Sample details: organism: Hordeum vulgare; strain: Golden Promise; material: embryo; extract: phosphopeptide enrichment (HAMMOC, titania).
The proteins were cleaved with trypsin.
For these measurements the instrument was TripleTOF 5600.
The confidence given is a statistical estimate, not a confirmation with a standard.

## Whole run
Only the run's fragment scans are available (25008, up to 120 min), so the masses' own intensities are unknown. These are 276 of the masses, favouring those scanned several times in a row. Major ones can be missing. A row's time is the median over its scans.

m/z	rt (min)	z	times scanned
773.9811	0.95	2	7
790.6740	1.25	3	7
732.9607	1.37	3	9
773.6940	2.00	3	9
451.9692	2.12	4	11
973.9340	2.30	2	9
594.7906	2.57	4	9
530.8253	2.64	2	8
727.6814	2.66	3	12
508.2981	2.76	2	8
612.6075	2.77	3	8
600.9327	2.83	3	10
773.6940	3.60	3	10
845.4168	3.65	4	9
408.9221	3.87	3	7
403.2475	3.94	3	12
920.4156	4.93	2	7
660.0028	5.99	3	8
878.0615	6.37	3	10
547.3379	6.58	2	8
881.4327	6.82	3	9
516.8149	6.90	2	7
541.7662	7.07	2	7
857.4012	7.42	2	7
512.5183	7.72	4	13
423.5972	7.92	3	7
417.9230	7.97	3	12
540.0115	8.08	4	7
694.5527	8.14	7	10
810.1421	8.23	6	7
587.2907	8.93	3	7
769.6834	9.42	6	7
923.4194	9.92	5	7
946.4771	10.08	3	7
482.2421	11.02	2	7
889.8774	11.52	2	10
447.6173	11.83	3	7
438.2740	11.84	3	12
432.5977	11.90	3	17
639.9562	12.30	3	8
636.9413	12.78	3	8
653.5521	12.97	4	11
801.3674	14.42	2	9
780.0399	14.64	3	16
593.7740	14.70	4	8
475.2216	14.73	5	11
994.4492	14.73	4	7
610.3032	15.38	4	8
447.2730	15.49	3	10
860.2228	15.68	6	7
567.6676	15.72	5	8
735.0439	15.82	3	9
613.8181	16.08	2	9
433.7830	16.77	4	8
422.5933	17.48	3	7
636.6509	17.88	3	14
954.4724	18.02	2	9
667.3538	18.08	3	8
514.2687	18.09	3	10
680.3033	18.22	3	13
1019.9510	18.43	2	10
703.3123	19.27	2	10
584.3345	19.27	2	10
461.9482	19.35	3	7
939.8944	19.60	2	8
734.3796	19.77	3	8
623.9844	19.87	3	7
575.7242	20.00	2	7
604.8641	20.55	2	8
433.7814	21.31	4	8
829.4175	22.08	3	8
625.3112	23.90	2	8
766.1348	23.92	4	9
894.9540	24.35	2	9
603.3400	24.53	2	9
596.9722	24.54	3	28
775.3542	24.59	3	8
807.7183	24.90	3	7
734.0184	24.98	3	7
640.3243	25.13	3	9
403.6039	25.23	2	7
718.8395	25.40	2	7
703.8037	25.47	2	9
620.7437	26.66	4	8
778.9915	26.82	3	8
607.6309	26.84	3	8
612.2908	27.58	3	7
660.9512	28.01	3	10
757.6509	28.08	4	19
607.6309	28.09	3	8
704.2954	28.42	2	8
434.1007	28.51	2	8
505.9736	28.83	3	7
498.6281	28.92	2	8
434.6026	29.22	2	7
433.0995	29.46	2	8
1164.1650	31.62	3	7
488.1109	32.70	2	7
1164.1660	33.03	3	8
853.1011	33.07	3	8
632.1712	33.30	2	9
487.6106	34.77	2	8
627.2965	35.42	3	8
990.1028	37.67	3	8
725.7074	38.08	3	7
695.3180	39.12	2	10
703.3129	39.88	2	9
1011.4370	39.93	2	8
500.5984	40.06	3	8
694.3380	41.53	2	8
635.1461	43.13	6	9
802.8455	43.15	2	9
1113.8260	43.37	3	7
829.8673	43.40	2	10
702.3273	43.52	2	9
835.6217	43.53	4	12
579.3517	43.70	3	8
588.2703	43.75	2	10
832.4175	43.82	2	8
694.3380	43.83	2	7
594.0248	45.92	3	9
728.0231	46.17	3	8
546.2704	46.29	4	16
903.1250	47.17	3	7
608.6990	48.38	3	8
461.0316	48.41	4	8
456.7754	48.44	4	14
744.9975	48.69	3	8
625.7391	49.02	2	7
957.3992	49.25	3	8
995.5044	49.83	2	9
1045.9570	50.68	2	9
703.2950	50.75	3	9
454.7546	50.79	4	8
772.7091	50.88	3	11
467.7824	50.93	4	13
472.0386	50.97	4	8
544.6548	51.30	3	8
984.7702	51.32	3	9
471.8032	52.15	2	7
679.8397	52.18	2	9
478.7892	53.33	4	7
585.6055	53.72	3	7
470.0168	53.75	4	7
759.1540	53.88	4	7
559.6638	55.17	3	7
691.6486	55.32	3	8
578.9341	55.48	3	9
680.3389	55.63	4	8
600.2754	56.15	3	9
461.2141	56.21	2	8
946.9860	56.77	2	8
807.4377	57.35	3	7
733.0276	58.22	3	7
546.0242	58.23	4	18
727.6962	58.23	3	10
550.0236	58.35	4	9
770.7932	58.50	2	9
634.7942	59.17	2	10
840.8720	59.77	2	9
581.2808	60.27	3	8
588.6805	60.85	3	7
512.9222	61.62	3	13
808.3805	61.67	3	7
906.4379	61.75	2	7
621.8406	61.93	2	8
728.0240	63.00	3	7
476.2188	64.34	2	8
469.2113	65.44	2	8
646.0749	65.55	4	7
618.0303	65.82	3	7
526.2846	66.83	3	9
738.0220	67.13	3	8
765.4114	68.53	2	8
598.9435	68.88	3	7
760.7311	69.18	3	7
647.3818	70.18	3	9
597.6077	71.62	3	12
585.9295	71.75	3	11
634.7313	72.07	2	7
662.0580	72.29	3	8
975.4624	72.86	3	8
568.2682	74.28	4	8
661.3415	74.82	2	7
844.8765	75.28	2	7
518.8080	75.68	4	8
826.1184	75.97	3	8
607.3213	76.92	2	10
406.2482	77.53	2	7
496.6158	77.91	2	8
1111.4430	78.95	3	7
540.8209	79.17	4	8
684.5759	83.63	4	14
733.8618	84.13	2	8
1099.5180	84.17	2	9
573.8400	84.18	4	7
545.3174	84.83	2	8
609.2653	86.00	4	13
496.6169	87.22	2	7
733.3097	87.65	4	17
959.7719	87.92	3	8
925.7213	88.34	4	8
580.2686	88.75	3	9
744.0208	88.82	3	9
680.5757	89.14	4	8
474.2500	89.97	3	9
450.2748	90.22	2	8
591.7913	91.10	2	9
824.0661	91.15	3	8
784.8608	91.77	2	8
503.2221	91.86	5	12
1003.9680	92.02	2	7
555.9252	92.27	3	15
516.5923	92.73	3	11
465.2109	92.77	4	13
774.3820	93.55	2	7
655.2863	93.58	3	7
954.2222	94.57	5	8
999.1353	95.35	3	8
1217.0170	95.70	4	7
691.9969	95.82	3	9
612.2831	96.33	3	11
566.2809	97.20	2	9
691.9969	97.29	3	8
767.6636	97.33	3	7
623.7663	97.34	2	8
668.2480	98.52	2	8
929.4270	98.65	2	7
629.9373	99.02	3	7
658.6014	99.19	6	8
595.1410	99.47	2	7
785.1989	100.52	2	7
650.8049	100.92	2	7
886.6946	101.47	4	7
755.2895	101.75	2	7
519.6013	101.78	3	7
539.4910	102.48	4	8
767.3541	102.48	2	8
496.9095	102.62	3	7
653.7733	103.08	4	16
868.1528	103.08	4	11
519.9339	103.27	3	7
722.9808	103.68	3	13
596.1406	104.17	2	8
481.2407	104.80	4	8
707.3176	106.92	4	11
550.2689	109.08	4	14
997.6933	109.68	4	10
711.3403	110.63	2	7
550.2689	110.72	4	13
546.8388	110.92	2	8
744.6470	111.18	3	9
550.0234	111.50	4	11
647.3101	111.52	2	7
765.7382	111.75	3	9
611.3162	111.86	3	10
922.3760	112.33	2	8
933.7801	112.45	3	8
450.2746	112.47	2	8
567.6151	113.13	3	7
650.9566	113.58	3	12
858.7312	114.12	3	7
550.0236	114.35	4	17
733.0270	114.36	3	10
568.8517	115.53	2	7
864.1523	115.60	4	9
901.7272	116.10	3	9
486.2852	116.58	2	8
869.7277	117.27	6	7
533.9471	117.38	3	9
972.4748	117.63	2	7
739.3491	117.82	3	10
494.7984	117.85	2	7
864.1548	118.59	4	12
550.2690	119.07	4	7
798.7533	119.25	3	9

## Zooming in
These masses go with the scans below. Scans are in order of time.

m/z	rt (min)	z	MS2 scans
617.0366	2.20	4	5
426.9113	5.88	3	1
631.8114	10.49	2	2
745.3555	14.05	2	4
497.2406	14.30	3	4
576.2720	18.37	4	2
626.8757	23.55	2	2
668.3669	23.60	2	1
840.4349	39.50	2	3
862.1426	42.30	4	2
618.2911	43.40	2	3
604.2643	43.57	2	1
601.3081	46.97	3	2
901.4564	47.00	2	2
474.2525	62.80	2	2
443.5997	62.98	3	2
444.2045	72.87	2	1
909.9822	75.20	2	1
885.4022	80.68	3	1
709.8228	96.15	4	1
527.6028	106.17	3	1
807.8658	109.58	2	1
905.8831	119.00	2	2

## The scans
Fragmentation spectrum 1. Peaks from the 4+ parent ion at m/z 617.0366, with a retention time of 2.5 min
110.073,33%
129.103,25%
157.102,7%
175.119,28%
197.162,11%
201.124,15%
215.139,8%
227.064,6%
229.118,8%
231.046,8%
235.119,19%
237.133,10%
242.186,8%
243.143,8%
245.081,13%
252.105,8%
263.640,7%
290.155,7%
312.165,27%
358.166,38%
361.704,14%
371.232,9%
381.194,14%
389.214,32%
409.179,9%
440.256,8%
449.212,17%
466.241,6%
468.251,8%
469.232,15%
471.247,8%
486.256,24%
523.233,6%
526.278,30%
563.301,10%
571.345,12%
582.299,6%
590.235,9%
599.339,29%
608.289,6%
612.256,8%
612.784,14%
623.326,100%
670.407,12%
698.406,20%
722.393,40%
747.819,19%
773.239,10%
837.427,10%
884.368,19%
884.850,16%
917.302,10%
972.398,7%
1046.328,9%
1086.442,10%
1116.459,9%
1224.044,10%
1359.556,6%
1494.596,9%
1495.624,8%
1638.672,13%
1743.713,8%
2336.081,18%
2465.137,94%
Peak assignments: y1+ = 175.119; y3+ = 389.214; y4+ = 526.278; y4++ = 263.640; y5+ = 623.326; y5++ = 312.165; y6+ = 722.393; y6++ = 361.704; y7+ = 837.427; y9+ = 1359.556; y13++ = 884.368; b2+ = 242.186; b3+ = 371.232; b4+ = 486.256; b5+ = 599.339; b6+ = 698.406; b13+ = 1743.713; b4-H2O+ = 468.251; b4-NH3+ = 469.232; b4-NH3++ = 235.119; a5+ = 571.345; precursor-NH3++++ = 612.784; internal DI-CO = 201.124; internal DI = 229.118; internal HV = 237.133; internal DVPH = 449.212; internal LEDI = 471.247; imm H = 110.073
Candidate: KLEDIVPSSHNC(gsh)DVPHVDR
Confidence: 0.85
Other contenders: something unlisted, 0.15

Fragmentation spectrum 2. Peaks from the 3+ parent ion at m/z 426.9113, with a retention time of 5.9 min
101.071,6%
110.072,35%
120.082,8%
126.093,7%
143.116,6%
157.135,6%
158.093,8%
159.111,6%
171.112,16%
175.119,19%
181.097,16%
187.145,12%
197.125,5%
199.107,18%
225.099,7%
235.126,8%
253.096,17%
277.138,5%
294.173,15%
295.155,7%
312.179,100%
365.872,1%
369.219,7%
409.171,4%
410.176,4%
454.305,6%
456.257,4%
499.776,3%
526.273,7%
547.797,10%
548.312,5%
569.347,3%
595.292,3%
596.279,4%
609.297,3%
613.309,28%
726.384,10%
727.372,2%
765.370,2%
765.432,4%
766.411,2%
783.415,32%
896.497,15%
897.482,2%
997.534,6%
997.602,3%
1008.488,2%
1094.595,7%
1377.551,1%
Peak assignments: y1+ = 175.119; y2+ = 312.179; y4+ = 526.273; y5+ = 613.309; y6+ = 726.384; y7+ = 783.415; y8+ = 896.497; y9+ = 997.534; y10+ = 1094.595; y10++ = 547.797; y1-NH3+ = 158.093; y2-NH3+ = 295.155; y3-NH3+ = 410.176; y5-H2O+ = 595.292; y5-NH3+ = 596.279; a2+ = 157.135; internal IG = 171.112; internal PT-H2O = 181.097; internal PT = 199.107; imm H = 110.072
Candidate: LAPTIGISVDHR
Confidence: 0.99

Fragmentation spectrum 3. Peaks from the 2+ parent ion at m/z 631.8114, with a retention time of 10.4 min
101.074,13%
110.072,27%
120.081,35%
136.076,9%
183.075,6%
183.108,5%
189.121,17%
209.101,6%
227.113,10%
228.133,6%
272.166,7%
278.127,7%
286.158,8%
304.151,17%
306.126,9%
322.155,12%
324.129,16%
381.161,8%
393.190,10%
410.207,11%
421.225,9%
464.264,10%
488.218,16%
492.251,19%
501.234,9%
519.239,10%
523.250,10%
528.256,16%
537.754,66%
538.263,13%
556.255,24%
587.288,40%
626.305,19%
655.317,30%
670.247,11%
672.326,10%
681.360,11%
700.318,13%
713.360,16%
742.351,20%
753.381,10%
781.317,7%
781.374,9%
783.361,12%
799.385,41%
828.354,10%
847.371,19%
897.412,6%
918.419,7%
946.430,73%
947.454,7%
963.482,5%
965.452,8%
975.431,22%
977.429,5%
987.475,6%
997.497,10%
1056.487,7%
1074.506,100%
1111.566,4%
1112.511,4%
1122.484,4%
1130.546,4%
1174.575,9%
Peak assignments: y2+ = 189.121; b4+ = 421.225; b5+ = 492.251; b6+ = 655.317; b7+ = 742.351; b8+ = 799.385; b9+ = 946.430; b10+ = 1074.506; b10++ = 537.754; b11++ = 587.288; b8-H2O+ = 781.374; b10-H2O+ = 1056.487; a5+ = 464.264; internal HA = 209.101; internal QV = 228.133; internal PSHA = 393.190; internal PSHAY = 556.255; imm H = 110.072; imm F = 120.081; imm Y = 136.076
Candidate: VPSHAYSGFQVA
Confidence: 0.99

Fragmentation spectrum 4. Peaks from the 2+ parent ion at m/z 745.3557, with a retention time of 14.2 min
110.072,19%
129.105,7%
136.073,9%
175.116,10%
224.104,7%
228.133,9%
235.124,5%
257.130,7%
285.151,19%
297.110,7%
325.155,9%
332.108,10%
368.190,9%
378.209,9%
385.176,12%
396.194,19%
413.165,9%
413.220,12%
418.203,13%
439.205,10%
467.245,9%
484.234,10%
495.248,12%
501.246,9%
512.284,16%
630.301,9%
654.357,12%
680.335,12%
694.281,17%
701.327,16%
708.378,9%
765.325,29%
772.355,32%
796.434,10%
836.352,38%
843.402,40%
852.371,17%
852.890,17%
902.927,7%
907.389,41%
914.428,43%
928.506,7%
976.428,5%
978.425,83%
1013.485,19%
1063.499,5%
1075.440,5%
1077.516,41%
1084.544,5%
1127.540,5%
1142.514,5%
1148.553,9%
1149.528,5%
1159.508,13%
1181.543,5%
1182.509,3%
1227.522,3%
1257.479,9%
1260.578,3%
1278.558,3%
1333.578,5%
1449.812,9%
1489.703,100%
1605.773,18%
Peak assignments: y1+ = 175.116; y3+ = 418.203; y5+ = 694.281; y6+ = 765.325; y7+ = 836.352; y8+ = 907.389; y9+ = 978.425; y10+ = 1077.516; y11+ = 1148.553; b3+ = 228.133; b5+ = 413.220; b6+ = 512.284; b8+ = 654.357; b10+ = 796.434; y7-CH4SO+ = 772.355; y9-CH4SO+ = 914.428; y11-CH4SO+ = 1084.544; b4-NH3+ = 325.155; b5-NH3+ = 396.194; b6-NH3+ = 495.248; b9-NH3+ = 708.378; a2+ = 129.105; precursor+ = 1489.703
Candidate: GVANAVAAAAEM(ox)NER
Confidence: 0.99

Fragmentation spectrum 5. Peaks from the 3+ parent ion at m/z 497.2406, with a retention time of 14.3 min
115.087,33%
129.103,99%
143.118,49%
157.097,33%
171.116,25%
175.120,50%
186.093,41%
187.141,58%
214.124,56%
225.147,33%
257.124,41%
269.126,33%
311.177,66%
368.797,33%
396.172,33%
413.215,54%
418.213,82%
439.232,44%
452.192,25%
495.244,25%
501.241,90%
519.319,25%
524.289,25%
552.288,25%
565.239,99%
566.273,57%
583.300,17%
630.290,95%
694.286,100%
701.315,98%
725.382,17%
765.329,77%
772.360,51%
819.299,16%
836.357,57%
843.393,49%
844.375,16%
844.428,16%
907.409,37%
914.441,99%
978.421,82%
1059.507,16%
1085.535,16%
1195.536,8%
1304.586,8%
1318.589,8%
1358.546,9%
Same neutral mass as scan 4, in a different charge state and at about the same time. Shared peaks include that scan's b5+, y1+, y5+, y6+, y7+, y8+ and y9+.
Peak assignments: y1+ = 175.120; y4+ = 565.239; y5+ = 694.286; y6+ = 765.329; y7+ = 836.357; y8+ = 907.409; y9+ = 978.421; b2+ = 157.097; b5+ = 413.215; b9+ = 725.382; y4-CH4SO+ = 501.241; y7-CH4SO+ = 772.360; y8-CH4SO+ = 843.393; y10-H2O+ = 1059.507; a2+ = 129.103; internal ANA = 257.124
Candidate: GVANAVAAAAEM(ox)NER
Confidence: 0.99

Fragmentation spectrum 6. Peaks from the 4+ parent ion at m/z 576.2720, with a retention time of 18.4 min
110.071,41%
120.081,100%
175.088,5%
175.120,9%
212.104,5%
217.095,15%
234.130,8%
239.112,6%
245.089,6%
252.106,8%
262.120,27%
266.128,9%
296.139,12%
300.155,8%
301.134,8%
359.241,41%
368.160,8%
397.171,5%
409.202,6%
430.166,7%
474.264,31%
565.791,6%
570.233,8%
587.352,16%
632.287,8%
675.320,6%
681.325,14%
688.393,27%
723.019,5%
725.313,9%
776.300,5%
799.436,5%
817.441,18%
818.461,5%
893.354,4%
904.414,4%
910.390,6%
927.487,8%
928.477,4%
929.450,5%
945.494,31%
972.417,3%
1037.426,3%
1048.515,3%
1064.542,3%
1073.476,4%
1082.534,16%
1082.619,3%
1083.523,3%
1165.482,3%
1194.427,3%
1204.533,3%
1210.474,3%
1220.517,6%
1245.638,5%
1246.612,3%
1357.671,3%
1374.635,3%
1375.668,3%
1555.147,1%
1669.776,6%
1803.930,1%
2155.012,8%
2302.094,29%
Peak assignments: y1+ = 175.120; y3+ = 359.241; y4+ = 474.264; y5+ = 587.352; y6+ = 688.393; y7+ = 817.441; y8+ = 945.494; y10+ = 1245.638; y14+ = 1669.776; y18+ = 2155.012; b2+ = 262.120; b10+ = 1220.517; b16++ = 972.417; y7-H2O+ = 799.436; y8-H2O+ = 927.487; y8-NH3+ = 928.477; y9-H2O+ = 1064.542; b2-NH3+ = 245.089; b8-H2O+ = 910.390; internal TH = 239.112; internal LDA = 300.155; internal THE = 368.160; imm H = 110.071; imm F = 120.081
Candidate: FNFSHGTHEYHQETLDALR
Confidence: 0.99

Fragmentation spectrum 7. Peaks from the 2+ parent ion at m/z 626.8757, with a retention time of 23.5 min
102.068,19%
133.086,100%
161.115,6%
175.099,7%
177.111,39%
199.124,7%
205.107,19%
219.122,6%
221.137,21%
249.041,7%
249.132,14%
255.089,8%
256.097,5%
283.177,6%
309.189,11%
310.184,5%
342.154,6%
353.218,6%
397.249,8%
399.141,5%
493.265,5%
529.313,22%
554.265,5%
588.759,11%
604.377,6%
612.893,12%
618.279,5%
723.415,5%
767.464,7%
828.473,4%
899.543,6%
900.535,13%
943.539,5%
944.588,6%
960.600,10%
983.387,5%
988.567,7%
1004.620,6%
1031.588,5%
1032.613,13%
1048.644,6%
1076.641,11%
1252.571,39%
Peak assignments: none made
Candidate: not identified

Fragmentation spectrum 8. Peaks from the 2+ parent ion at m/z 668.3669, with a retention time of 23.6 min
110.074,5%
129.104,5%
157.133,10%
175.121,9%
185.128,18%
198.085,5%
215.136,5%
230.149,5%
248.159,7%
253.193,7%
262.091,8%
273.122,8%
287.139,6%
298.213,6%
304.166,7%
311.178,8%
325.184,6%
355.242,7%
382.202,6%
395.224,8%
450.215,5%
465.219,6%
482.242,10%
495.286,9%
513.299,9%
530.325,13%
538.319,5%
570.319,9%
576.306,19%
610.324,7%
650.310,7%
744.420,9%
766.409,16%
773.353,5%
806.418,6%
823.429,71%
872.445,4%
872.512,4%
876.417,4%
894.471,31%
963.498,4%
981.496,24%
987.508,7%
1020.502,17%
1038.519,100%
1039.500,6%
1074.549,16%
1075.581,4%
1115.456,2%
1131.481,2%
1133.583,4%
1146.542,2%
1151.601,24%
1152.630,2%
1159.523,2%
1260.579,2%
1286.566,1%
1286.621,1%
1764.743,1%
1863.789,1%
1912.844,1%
Peak assignments: y2+ = 248.159; y3+ = 395.224; y5+ = 610.324; y7+ = 766.409; y8+ = 823.429; y9+ = 894.471; y10+ = 981.496; y11+ = 1038.519; y12+ = 1151.601; y12++ = 576.306; b2+ = 185.128; b3+ = 298.213; b6+ = 513.299; b7+ = 570.319; y2-H2O+ = 230.149; y6-NH3+ = 650.310; y10-H2O+ = 963.498; y10-H2O++ = 482.242; y11-H2O+ = 1020.502; y12-H2O+ = 1133.583; b6-H2O+ = 495.286; a2+ = 157.133
Candidate: ALIGSAGVGQSFTK
Confidence: 0.99

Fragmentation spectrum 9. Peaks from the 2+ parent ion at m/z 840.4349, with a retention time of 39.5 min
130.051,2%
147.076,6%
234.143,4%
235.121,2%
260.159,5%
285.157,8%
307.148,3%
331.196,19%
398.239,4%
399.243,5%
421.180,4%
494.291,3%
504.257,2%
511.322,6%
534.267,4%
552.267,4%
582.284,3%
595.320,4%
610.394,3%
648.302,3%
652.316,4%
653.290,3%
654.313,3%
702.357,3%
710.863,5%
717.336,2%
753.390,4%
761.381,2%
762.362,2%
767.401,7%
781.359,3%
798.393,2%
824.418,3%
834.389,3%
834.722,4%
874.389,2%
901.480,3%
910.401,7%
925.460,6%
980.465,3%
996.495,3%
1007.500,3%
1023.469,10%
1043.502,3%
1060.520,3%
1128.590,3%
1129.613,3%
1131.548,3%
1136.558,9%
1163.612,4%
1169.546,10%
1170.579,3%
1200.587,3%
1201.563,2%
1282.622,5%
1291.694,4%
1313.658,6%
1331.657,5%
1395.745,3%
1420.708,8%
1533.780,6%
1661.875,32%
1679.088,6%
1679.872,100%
Peak assignments: y1+ = 147.076; y2+ = 260.159; y7+ = 834.389; y10+ = 1169.546; y11+ = 1282.622; b3+ = 285.157; b4+ = 398.239; b5+ = 511.322; b11+ = 1163.612; b13+ = 1420.708; b13++ = 710.863; b14+ = 1533.780; b14++ = 767.401; y1-NH3+ = 130.051; b5-NH3+ = 494.291; b13-NH3++ = 702.357; precursor+ = 1679.872; internal PHTTTD = 653.290
Candidate: NGLLLPHTTTDQELQ
Confidence: 0.99

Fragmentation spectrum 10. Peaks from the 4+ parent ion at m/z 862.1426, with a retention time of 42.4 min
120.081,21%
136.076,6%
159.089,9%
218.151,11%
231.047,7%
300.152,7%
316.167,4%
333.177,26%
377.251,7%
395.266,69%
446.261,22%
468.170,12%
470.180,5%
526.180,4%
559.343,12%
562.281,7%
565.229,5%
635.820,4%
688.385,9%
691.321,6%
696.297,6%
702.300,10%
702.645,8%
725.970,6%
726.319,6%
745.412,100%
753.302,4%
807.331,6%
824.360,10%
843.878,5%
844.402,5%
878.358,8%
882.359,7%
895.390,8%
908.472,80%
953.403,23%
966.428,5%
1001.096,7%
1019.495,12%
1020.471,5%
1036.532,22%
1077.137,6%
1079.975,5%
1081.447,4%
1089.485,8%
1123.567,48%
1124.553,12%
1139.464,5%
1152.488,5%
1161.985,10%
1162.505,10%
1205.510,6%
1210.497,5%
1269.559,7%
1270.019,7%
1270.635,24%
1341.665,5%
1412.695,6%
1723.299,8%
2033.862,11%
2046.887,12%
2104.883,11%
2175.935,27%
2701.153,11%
Peak assignments: y2+ = 218.151; y3+ = 333.177; y4+ = 446.261; y5+ = 559.343; y6+ = 688.385; y7+ = 745.412; y8+ = 908.472; y9+ = 1036.532; y10+ = 1123.567; y10++ = 562.281; y11+ = 1270.635; y11++ = 635.820; y12+ = 1341.665; y13+ = 1412.695; b6+ = 882.359; b7+ = 953.403; b8+ = 1139.464; b9+ = 1210.497; b16+ = 2033.862; b17+ = 2104.883; b18+ = 2175.935; b19++ = 1161.985; b20++ = 1205.510; b21++ = 1269.559; b22+ = 2701.153; y9-NH3+ = 1019.495; imm F = 120.081; imm Y = 136.076; imm W = 159.089
Candidate: C(gsh)FVGGLAWATDDHNLQAAFSQYGEILDAK
Confidence: 0.85
Other contenders: something unlisted, 0.15

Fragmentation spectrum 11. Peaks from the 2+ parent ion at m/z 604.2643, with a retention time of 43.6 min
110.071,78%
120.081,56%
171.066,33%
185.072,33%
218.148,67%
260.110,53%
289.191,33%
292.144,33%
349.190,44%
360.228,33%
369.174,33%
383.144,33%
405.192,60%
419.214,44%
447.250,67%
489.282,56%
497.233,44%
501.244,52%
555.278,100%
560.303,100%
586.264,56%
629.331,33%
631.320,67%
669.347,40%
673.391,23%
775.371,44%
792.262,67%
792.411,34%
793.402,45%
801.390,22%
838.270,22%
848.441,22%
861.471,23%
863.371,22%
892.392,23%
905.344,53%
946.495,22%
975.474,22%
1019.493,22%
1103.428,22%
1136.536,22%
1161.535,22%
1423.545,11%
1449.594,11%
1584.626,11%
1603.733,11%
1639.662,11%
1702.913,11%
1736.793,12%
Peak assignments: none made
Candidate: no peptide assigned

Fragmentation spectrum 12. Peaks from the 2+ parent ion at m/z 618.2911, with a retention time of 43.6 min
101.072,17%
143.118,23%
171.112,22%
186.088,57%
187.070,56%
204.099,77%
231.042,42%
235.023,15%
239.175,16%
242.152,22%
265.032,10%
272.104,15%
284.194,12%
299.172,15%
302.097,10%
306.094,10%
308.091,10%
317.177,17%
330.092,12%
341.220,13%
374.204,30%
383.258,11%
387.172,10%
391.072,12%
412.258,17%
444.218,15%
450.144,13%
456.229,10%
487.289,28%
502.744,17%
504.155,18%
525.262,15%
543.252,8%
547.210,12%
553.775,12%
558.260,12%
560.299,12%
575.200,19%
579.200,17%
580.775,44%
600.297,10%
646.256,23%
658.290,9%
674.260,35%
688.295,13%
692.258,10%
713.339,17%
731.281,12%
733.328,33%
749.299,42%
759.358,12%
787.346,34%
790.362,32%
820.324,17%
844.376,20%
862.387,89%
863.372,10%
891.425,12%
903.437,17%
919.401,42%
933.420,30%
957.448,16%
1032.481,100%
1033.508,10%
Peak assignments: y2+ = 204.099; y3+ = 317.177; y4+ = 374.204; y5+ = 487.289; b2+ = 171.112; b3+ = 579.200; b5+ = 749.299; b6+ = 862.387; b7+ = 919.401; b8+ = 1032.481; y2-H2O+ = 186.088; y2-NH3+ = 187.070; y3-H2O+ = 299.172; b5-H2O+ = 731.281; b6-H2O+ = 844.376; a2+ = 143.118; internal GIIG = 341.220; internal IGLQ = 412.258; imm Q = 101.072
Candidate: VAC(gsh)GIIGLQG
Confidence: 0.90

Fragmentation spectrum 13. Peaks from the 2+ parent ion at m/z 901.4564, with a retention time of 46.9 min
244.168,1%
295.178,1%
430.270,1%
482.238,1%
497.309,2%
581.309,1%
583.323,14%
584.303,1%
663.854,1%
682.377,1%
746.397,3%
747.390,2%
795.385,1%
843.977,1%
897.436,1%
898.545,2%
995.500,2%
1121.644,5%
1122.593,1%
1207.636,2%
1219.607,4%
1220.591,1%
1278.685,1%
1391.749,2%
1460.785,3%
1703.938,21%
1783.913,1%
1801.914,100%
Peak assignments: y2+ = 244.168; y11+ = 1219.607; b5+ = 583.323; b7+ = 795.385; b11+ = 1207.636; b12+ = 1278.685; b13+ = 1391.749; y5-H3PO4+ = 497.309; b14-H3PO4+ = 1460.785; precursor+ = 1801.914
Candidate: RTLPDPDAEVIALS(ph)PK
Confidence: 0.90

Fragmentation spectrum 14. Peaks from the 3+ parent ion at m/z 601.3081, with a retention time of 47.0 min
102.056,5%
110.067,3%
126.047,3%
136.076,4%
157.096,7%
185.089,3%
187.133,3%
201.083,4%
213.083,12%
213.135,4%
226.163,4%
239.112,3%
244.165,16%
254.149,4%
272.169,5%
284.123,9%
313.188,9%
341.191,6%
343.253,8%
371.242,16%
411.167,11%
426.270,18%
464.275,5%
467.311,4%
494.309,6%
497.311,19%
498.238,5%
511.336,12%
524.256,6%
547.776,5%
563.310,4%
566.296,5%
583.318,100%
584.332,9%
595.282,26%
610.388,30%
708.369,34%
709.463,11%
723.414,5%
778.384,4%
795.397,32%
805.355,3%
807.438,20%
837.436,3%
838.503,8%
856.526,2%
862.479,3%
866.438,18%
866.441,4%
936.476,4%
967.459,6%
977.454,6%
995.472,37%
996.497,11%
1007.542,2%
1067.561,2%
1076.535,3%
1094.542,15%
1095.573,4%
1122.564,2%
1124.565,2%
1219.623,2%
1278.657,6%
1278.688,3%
Same neutral mass as scan 13, at another charge and at about the same time. Recurring here: that scan's b5+, b7+, b12+ and y2+.
Peak assignments: y2+ = 244.165; y3+ = 411.167; y4+ = 524.256; y5+ = 595.282; y6+ = 708.369; y7+ = 807.438; y8+ = 936.476; b3+ = 371.242; b5+ = 583.318; b7+ = 795.397; b8+ = 866.438; b9+ = 995.472; b9++ = 498.238; b10+ = 1094.542; b10++ = 547.776; b12+ = 1278.657; y3-H3PO4+ = 313.188; y3-H3PO4++ = 157.096; y4-H3PO4+ = 426.270; y5-H3PO4+ = 497.311; y6-H3PO4+ = 610.388; y7-H3PO4+ = 709.463; y8-H3PO4+ = 838.503; b5-NH3+ = 566.296; b7-NH3+ = 778.384; b9-H2O+ = 977.454; b10-H2O+ = 1076.535; internal PDA = 284.123
Candidate: RTLPDPDAEVIALS(ph)PK
Confidence: 0.99

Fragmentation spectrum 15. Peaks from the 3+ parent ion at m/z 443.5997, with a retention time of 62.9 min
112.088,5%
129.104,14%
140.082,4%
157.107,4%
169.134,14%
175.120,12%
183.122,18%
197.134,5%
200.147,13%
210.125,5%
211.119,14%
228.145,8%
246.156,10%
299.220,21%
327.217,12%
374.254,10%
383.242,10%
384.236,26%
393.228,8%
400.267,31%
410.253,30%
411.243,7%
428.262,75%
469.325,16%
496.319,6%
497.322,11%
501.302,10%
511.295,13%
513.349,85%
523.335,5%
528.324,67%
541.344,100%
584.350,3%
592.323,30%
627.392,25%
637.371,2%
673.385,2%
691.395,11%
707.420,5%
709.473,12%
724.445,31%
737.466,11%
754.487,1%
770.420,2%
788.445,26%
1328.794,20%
Peak assignments: y1+ = 175.120; y2+ = 246.156; y3+ = 374.254; y5+ = 592.323; y6+ = 691.395; y7+ = 788.445; b2+ = 228.145; b3+ = 327.217; b4+ = 428.262; b5+ = 541.344; b7+ = 737.466; y1-H2O+ = 157.107; y5-CH4SO+ = 528.324; y6-CH4SO+ = 627.392; y7-CH4SO+ = 724.445; b2-NH3+ = 211.119; b4-H2O+ = 410.253; b5-H2O+ = 523.335; a2+ = 200.147; a3+ = 299.220; a4+ = 400.267; a5+ = 513.349; a7+ = 709.473; imm R-NH3 = 112.088
Candidate: RAVTIPVM(ox)AKAR
Confidence: 0.99

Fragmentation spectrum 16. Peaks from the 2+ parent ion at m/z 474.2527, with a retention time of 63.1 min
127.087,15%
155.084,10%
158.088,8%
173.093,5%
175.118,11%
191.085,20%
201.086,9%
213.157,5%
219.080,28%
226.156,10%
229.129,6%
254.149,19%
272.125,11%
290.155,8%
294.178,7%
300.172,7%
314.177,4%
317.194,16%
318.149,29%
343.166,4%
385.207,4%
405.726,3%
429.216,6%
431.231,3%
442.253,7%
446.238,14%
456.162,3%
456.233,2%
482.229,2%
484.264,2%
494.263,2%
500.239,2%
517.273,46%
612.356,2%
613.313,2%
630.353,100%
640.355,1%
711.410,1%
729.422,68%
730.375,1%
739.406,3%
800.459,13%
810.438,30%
Peak assignments: y1+ = 175.118; y3+ = 317.194; y4+ = 446.238; y5+ = 517.273; y6+ = 630.353; y7+ = 729.422; y8+ = 800.459; b2+ = 219.080; b3+ = 318.149; b4+ = 431.231; y2-NH3+ = 229.129; y3-NH3+ = 300.172; y4-NH3+ = 429.216; y5-NH3+ = 500.239; y6-H2O+ = 612.356; y7-H2O+ = 711.410; b3-CH4SO+ = 254.149; b5-H2O+ = 484.264; b6-H2O+ = 613.313; a2+ = 191.085; a3+ = 290.155; precursor-CH4SO++ = 442.253; internal AE-CO = 173.093; internal AE = 201.086; internal VL = 213.157; internal AEA = 272.125; internal LAEA = 385.207
Candidate: M(ox)AVLAEAAR
Confidence: 0.99

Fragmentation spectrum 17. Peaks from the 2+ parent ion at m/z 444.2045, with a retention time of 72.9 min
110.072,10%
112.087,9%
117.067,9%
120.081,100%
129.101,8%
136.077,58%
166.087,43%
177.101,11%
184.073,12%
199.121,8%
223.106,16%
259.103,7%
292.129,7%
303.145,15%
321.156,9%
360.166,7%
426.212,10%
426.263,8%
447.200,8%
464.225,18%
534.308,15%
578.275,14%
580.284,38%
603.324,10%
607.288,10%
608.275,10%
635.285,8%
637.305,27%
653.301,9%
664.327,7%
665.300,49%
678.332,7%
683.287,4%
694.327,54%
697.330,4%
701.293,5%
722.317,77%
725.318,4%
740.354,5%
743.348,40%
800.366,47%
Peak assignments: y1+ = 166.087; y2+ = 223.106; y6+ = 580.284; y7+ = 743.348; y8+ = 800.366; b4+ = 464.225; b6+ = 608.275; b7+ = 665.300; b8+ = 722.317; b4-NH3+ = 447.200; a2+ = 117.067; a7+ = 637.305; a8+ = 694.327; internal SGGG = 259.103; imm R-NH3 = 112.087; imm F = 120.081; imm Y = 136.077
Candidate: SGYRSGGGF
Confidence: 0.99

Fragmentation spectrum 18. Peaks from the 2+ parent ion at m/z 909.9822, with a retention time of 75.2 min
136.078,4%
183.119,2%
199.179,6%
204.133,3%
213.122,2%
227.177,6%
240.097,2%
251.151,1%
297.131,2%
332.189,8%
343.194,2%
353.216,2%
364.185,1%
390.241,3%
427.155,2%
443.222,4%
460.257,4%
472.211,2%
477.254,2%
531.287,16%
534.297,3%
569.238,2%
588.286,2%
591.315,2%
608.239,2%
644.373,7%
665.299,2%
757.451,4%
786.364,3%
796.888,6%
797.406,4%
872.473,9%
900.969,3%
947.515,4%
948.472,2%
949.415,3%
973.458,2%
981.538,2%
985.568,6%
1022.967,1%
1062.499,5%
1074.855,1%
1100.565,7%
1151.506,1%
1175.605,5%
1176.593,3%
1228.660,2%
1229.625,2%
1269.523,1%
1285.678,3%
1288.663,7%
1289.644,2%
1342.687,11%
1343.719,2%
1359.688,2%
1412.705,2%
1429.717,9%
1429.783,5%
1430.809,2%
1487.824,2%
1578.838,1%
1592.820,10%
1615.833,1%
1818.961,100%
Peak assignments: y2+ = 204.133; y4+ = 332.189; y5+ = 460.257; y6+ = 531.287; y7+ = 644.373; y8+ = 757.451; y9+ = 872.473; y10+ = 985.568; y12+ = 1228.660; y13+ = 1285.678; y14+ = 1342.687; y15+ = 1429.717; y16+ = 1592.820; y16++ = 796.888; b2+ = 227.177; b3+ = 390.241; b5+ = 534.297; b6+ = 591.315; b10+ = 1062.499; b11+ = 1175.605; b12+ = 1288.663; b13+ = 1359.688; b16+ = 1615.833; y5-NH3+ = 443.222; y15-NH3+ = 1412.705; a2+ = 199.179; precursor-H2O++ = 900.969; precursor+ = 1818.961; internal IYS = 364.185; imm Y = 136.078
Candidate: IIYSGGQDLDILAQGAGK
Confidence: 0.99

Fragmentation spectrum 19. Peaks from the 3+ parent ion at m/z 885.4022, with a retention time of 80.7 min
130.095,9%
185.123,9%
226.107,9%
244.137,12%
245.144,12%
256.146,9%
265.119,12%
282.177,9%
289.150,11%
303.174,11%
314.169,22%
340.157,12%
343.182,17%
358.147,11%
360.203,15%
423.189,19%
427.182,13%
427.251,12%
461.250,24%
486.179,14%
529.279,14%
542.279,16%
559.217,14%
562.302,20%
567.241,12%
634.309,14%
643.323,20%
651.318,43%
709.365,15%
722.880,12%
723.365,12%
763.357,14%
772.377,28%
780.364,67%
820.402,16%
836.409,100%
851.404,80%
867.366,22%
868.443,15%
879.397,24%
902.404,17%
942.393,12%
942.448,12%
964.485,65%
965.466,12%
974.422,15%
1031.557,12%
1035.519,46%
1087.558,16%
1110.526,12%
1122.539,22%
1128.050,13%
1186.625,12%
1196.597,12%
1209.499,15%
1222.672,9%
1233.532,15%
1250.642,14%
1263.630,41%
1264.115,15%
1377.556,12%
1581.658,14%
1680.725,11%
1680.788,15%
Peak assignments: y2+ = 303.174; y3+ = 360.203; y4+ = 461.250; y5+ = 651.318; y6+ = 780.364; y7+ = 851.404; y8+ = 964.485; y9+ = 1035.519; y10+ = 1122.539; y15+ = 1680.788; b3+ = 314.169; b4+ = 427.251; b5+ = 542.279; b6+ = 643.323; b7+ = 772.377; b9+ = 974.422; precursor-H2O+++ = 879.397
Candidate: AIELDTESDGPEM(ox)QSALAEW(kyn)TGQR
Confidence: 0.90

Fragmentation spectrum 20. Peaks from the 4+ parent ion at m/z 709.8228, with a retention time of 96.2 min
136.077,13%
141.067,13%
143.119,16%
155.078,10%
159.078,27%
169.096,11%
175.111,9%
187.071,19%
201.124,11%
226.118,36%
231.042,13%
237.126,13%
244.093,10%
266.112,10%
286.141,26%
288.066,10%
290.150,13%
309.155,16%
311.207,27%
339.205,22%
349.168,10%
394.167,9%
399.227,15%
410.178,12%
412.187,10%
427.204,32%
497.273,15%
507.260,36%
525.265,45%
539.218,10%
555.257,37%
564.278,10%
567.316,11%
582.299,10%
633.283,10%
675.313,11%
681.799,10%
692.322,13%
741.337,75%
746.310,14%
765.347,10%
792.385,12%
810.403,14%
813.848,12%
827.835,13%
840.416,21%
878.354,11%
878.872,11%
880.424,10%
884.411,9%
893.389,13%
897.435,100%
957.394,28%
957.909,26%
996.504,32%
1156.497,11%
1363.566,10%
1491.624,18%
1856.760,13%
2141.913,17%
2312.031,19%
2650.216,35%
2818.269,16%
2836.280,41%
Peak assignments: y2+ = 290.150; y3+ = 427.204; y4+ = 555.257; y5+ = 741.337; y6+ = 840.416; y7+ = 897.435; y8+ = 996.504; y10+ = 1491.624; y10++ = 746.310; y11++ = 827.835; y12++ = 878.354; y13+ = 1856.760; y14++ = 957.394; y16+ = 2141.913; y18+ = 2312.031; y18++ = 1156.497; y22+ = 2650.216; b2+ = 187.071; b3+ = 244.093; b5+ = 412.187; b6+ = 525.265; b7+ = 582.299; b9+ = 810.403; y3-NH3+ = 410.178; y7-NH3+ = 880.424; b5-H2O+ = 394.167; b6-H2O+ = 507.260; b7-H2O+ = 564.278; b9-H2O+ = 792.385; a2+ = 159.078; a6+ = 497.273; precursor+ = 2836.280; internal PA = 169.096; internal GPA = 226.118; internal GID = 286.141; internal GPAI = 339.205; internal IGID = 399.227; internal PAIGID = 567.316; imm Y = 136.077
Candidate: GEGPAIGIDLGTTYSC(gsh)VGVWQHDR
Confidence: 0.90

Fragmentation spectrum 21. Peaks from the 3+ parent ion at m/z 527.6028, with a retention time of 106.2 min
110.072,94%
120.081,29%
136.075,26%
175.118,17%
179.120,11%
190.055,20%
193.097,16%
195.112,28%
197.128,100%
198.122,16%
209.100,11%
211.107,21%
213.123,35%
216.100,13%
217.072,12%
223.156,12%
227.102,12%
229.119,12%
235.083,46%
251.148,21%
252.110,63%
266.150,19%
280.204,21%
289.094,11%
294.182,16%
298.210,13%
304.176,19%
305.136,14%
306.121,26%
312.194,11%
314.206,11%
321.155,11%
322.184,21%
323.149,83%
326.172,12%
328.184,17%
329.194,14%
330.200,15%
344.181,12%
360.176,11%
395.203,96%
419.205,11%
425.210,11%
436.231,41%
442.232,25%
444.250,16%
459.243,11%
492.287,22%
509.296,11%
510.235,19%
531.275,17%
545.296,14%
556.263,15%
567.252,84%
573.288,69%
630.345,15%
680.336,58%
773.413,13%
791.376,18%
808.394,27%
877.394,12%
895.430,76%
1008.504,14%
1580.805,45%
Peak assignments: y1+ = 175.118; y3+ = 395.203; y4+ = 510.235; y5+ = 567.252; y6+ = 680.336; y7+ = 808.394; y8+ = 895.430; y9+ = 1008.504; b2+ = 252.110; b3+ = 323.149; b4+ = 436.231; b5+ = 573.288; b7+ = 773.413; y2-NH3+ = 321.155; y7-NH3+ = 791.376; b2-NH3+ = 235.083; b3-H2O+ = 305.136; b3-NH3+ = 306.121; b4-NH3+ = 419.205; b5-NH3+ = 556.263; b8-H2O++ = 442.232; a5+ = 545.296; internal SQ = 216.100; internal IH-CO = 223.156; internal IH = 251.148; internal HAIH = 459.243; imm H = 110.072; imm Y = 136.075
Candidate: NHAIHISQIGDGYR
Confidence: 0.99

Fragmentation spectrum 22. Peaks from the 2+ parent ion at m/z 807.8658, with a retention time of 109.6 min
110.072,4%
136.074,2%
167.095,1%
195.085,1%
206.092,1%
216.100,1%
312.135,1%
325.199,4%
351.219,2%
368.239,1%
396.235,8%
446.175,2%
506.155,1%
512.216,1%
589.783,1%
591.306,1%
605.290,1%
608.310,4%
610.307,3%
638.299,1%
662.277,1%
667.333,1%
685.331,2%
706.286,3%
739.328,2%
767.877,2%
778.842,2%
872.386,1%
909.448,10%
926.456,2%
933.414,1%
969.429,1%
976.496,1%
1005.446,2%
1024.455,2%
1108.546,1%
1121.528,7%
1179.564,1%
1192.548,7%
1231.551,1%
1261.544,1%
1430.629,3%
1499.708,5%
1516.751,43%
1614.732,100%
Peak assignments: y6+ = 739.328; y8+ = 909.448; y9+ = 1024.455; y10+ = 1121.528; y11+ = 1192.548; b6+ = 706.286; b9+ = 1005.446; b3-H3PO4+ = 325.199; b4-H3PO4+ = 396.235; b6-H3PO4+ = 608.310; b11-H3PO4+ = 1108.546; b12-H3PO4+ = 1179.564; imm Y = 136.074
Candidate: RVS(ph)APDGIESNAYR
Confidence: 0.99

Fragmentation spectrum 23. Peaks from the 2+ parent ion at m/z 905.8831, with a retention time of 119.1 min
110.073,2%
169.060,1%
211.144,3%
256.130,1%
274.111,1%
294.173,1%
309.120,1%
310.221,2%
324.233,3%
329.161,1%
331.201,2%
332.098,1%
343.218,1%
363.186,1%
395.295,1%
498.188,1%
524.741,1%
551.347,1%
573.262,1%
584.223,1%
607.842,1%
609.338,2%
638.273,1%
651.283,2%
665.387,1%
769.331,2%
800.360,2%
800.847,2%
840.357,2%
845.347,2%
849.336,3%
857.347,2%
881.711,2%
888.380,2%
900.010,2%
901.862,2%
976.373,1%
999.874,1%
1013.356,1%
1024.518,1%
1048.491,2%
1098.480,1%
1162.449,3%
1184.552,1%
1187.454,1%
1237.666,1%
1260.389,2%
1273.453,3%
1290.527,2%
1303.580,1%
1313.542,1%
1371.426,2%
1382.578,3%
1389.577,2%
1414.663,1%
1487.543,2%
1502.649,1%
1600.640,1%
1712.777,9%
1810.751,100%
Peak assignments: y3+ = 331.201; y4+ = 498.188; y10+ = 1260.389; y12+ = 1487.543; y13+ = 1600.640; y14++ = 849.336; b2+ = 211.144; b3+ = 324.233; b5+ = 551.347; b6+ = 665.387; b11+ = 1313.542; y10-H3PO4+ = 1162.449; y11-NH3+ = 1371.426; y12-H3PO4+ = 1389.577; y13-H3PO4+ = 1502.649; y14-H3PO4++ = 800.360; b12-H3PO4+ = 1382.578; precursor+ = 1810.751
Candidate: IPLVQNDEDC(cam)ES(ph)PSK
Confidence: 0.90
Other contenders: IPLVQNDEDC(cam)ESPS(ph)K, 0.05
These differ only in where the modification sits.

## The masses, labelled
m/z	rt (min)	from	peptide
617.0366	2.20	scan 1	KLEDIVPSSHNC(gsh)DVPHVDR
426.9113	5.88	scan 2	LAPTIGISVDHR
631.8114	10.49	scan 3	VPSHAYSGFQVA
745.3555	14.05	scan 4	GVANAVAAAAEM(ox)NER
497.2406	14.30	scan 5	GVANAVAAAAEM(ox)NER
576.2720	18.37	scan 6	FNFSHGTHEYHQETLDALR
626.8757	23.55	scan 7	unassigned
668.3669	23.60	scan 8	ALIGSAGVGQSFTK
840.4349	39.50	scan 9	NGLLLPHTTTDQELQ
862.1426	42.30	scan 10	C(gsh)FVGGLAWATDDHNLQAAFSQYGEILDAK
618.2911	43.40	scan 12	VAC(gsh)GIIGLQG
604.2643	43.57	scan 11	unassigned
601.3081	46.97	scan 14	RTLPDPDAEVIALS(ph)PK
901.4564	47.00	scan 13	RTLPDPDAEVIALS(ph)PK
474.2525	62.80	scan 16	M(ox)AVLAEAAR
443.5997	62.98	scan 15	RAVTIPVM(ox)AKAR
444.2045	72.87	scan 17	SGYRSGGGF
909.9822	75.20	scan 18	IIYSGGQDLDILAQGAGK
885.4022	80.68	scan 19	AIELDTESDGPEM(ox)QSALAEW(kyn)TGQR
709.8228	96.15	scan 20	GEGPAIGIDLGTTYSC(gsh)VGVWQHDR
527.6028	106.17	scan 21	NHAIHISQIGDGYR
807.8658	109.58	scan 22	RVS(ph)APDGIESNAYR
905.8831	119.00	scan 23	IPLVQNDEDC(cam)ES(ph)PSK (site uncertain)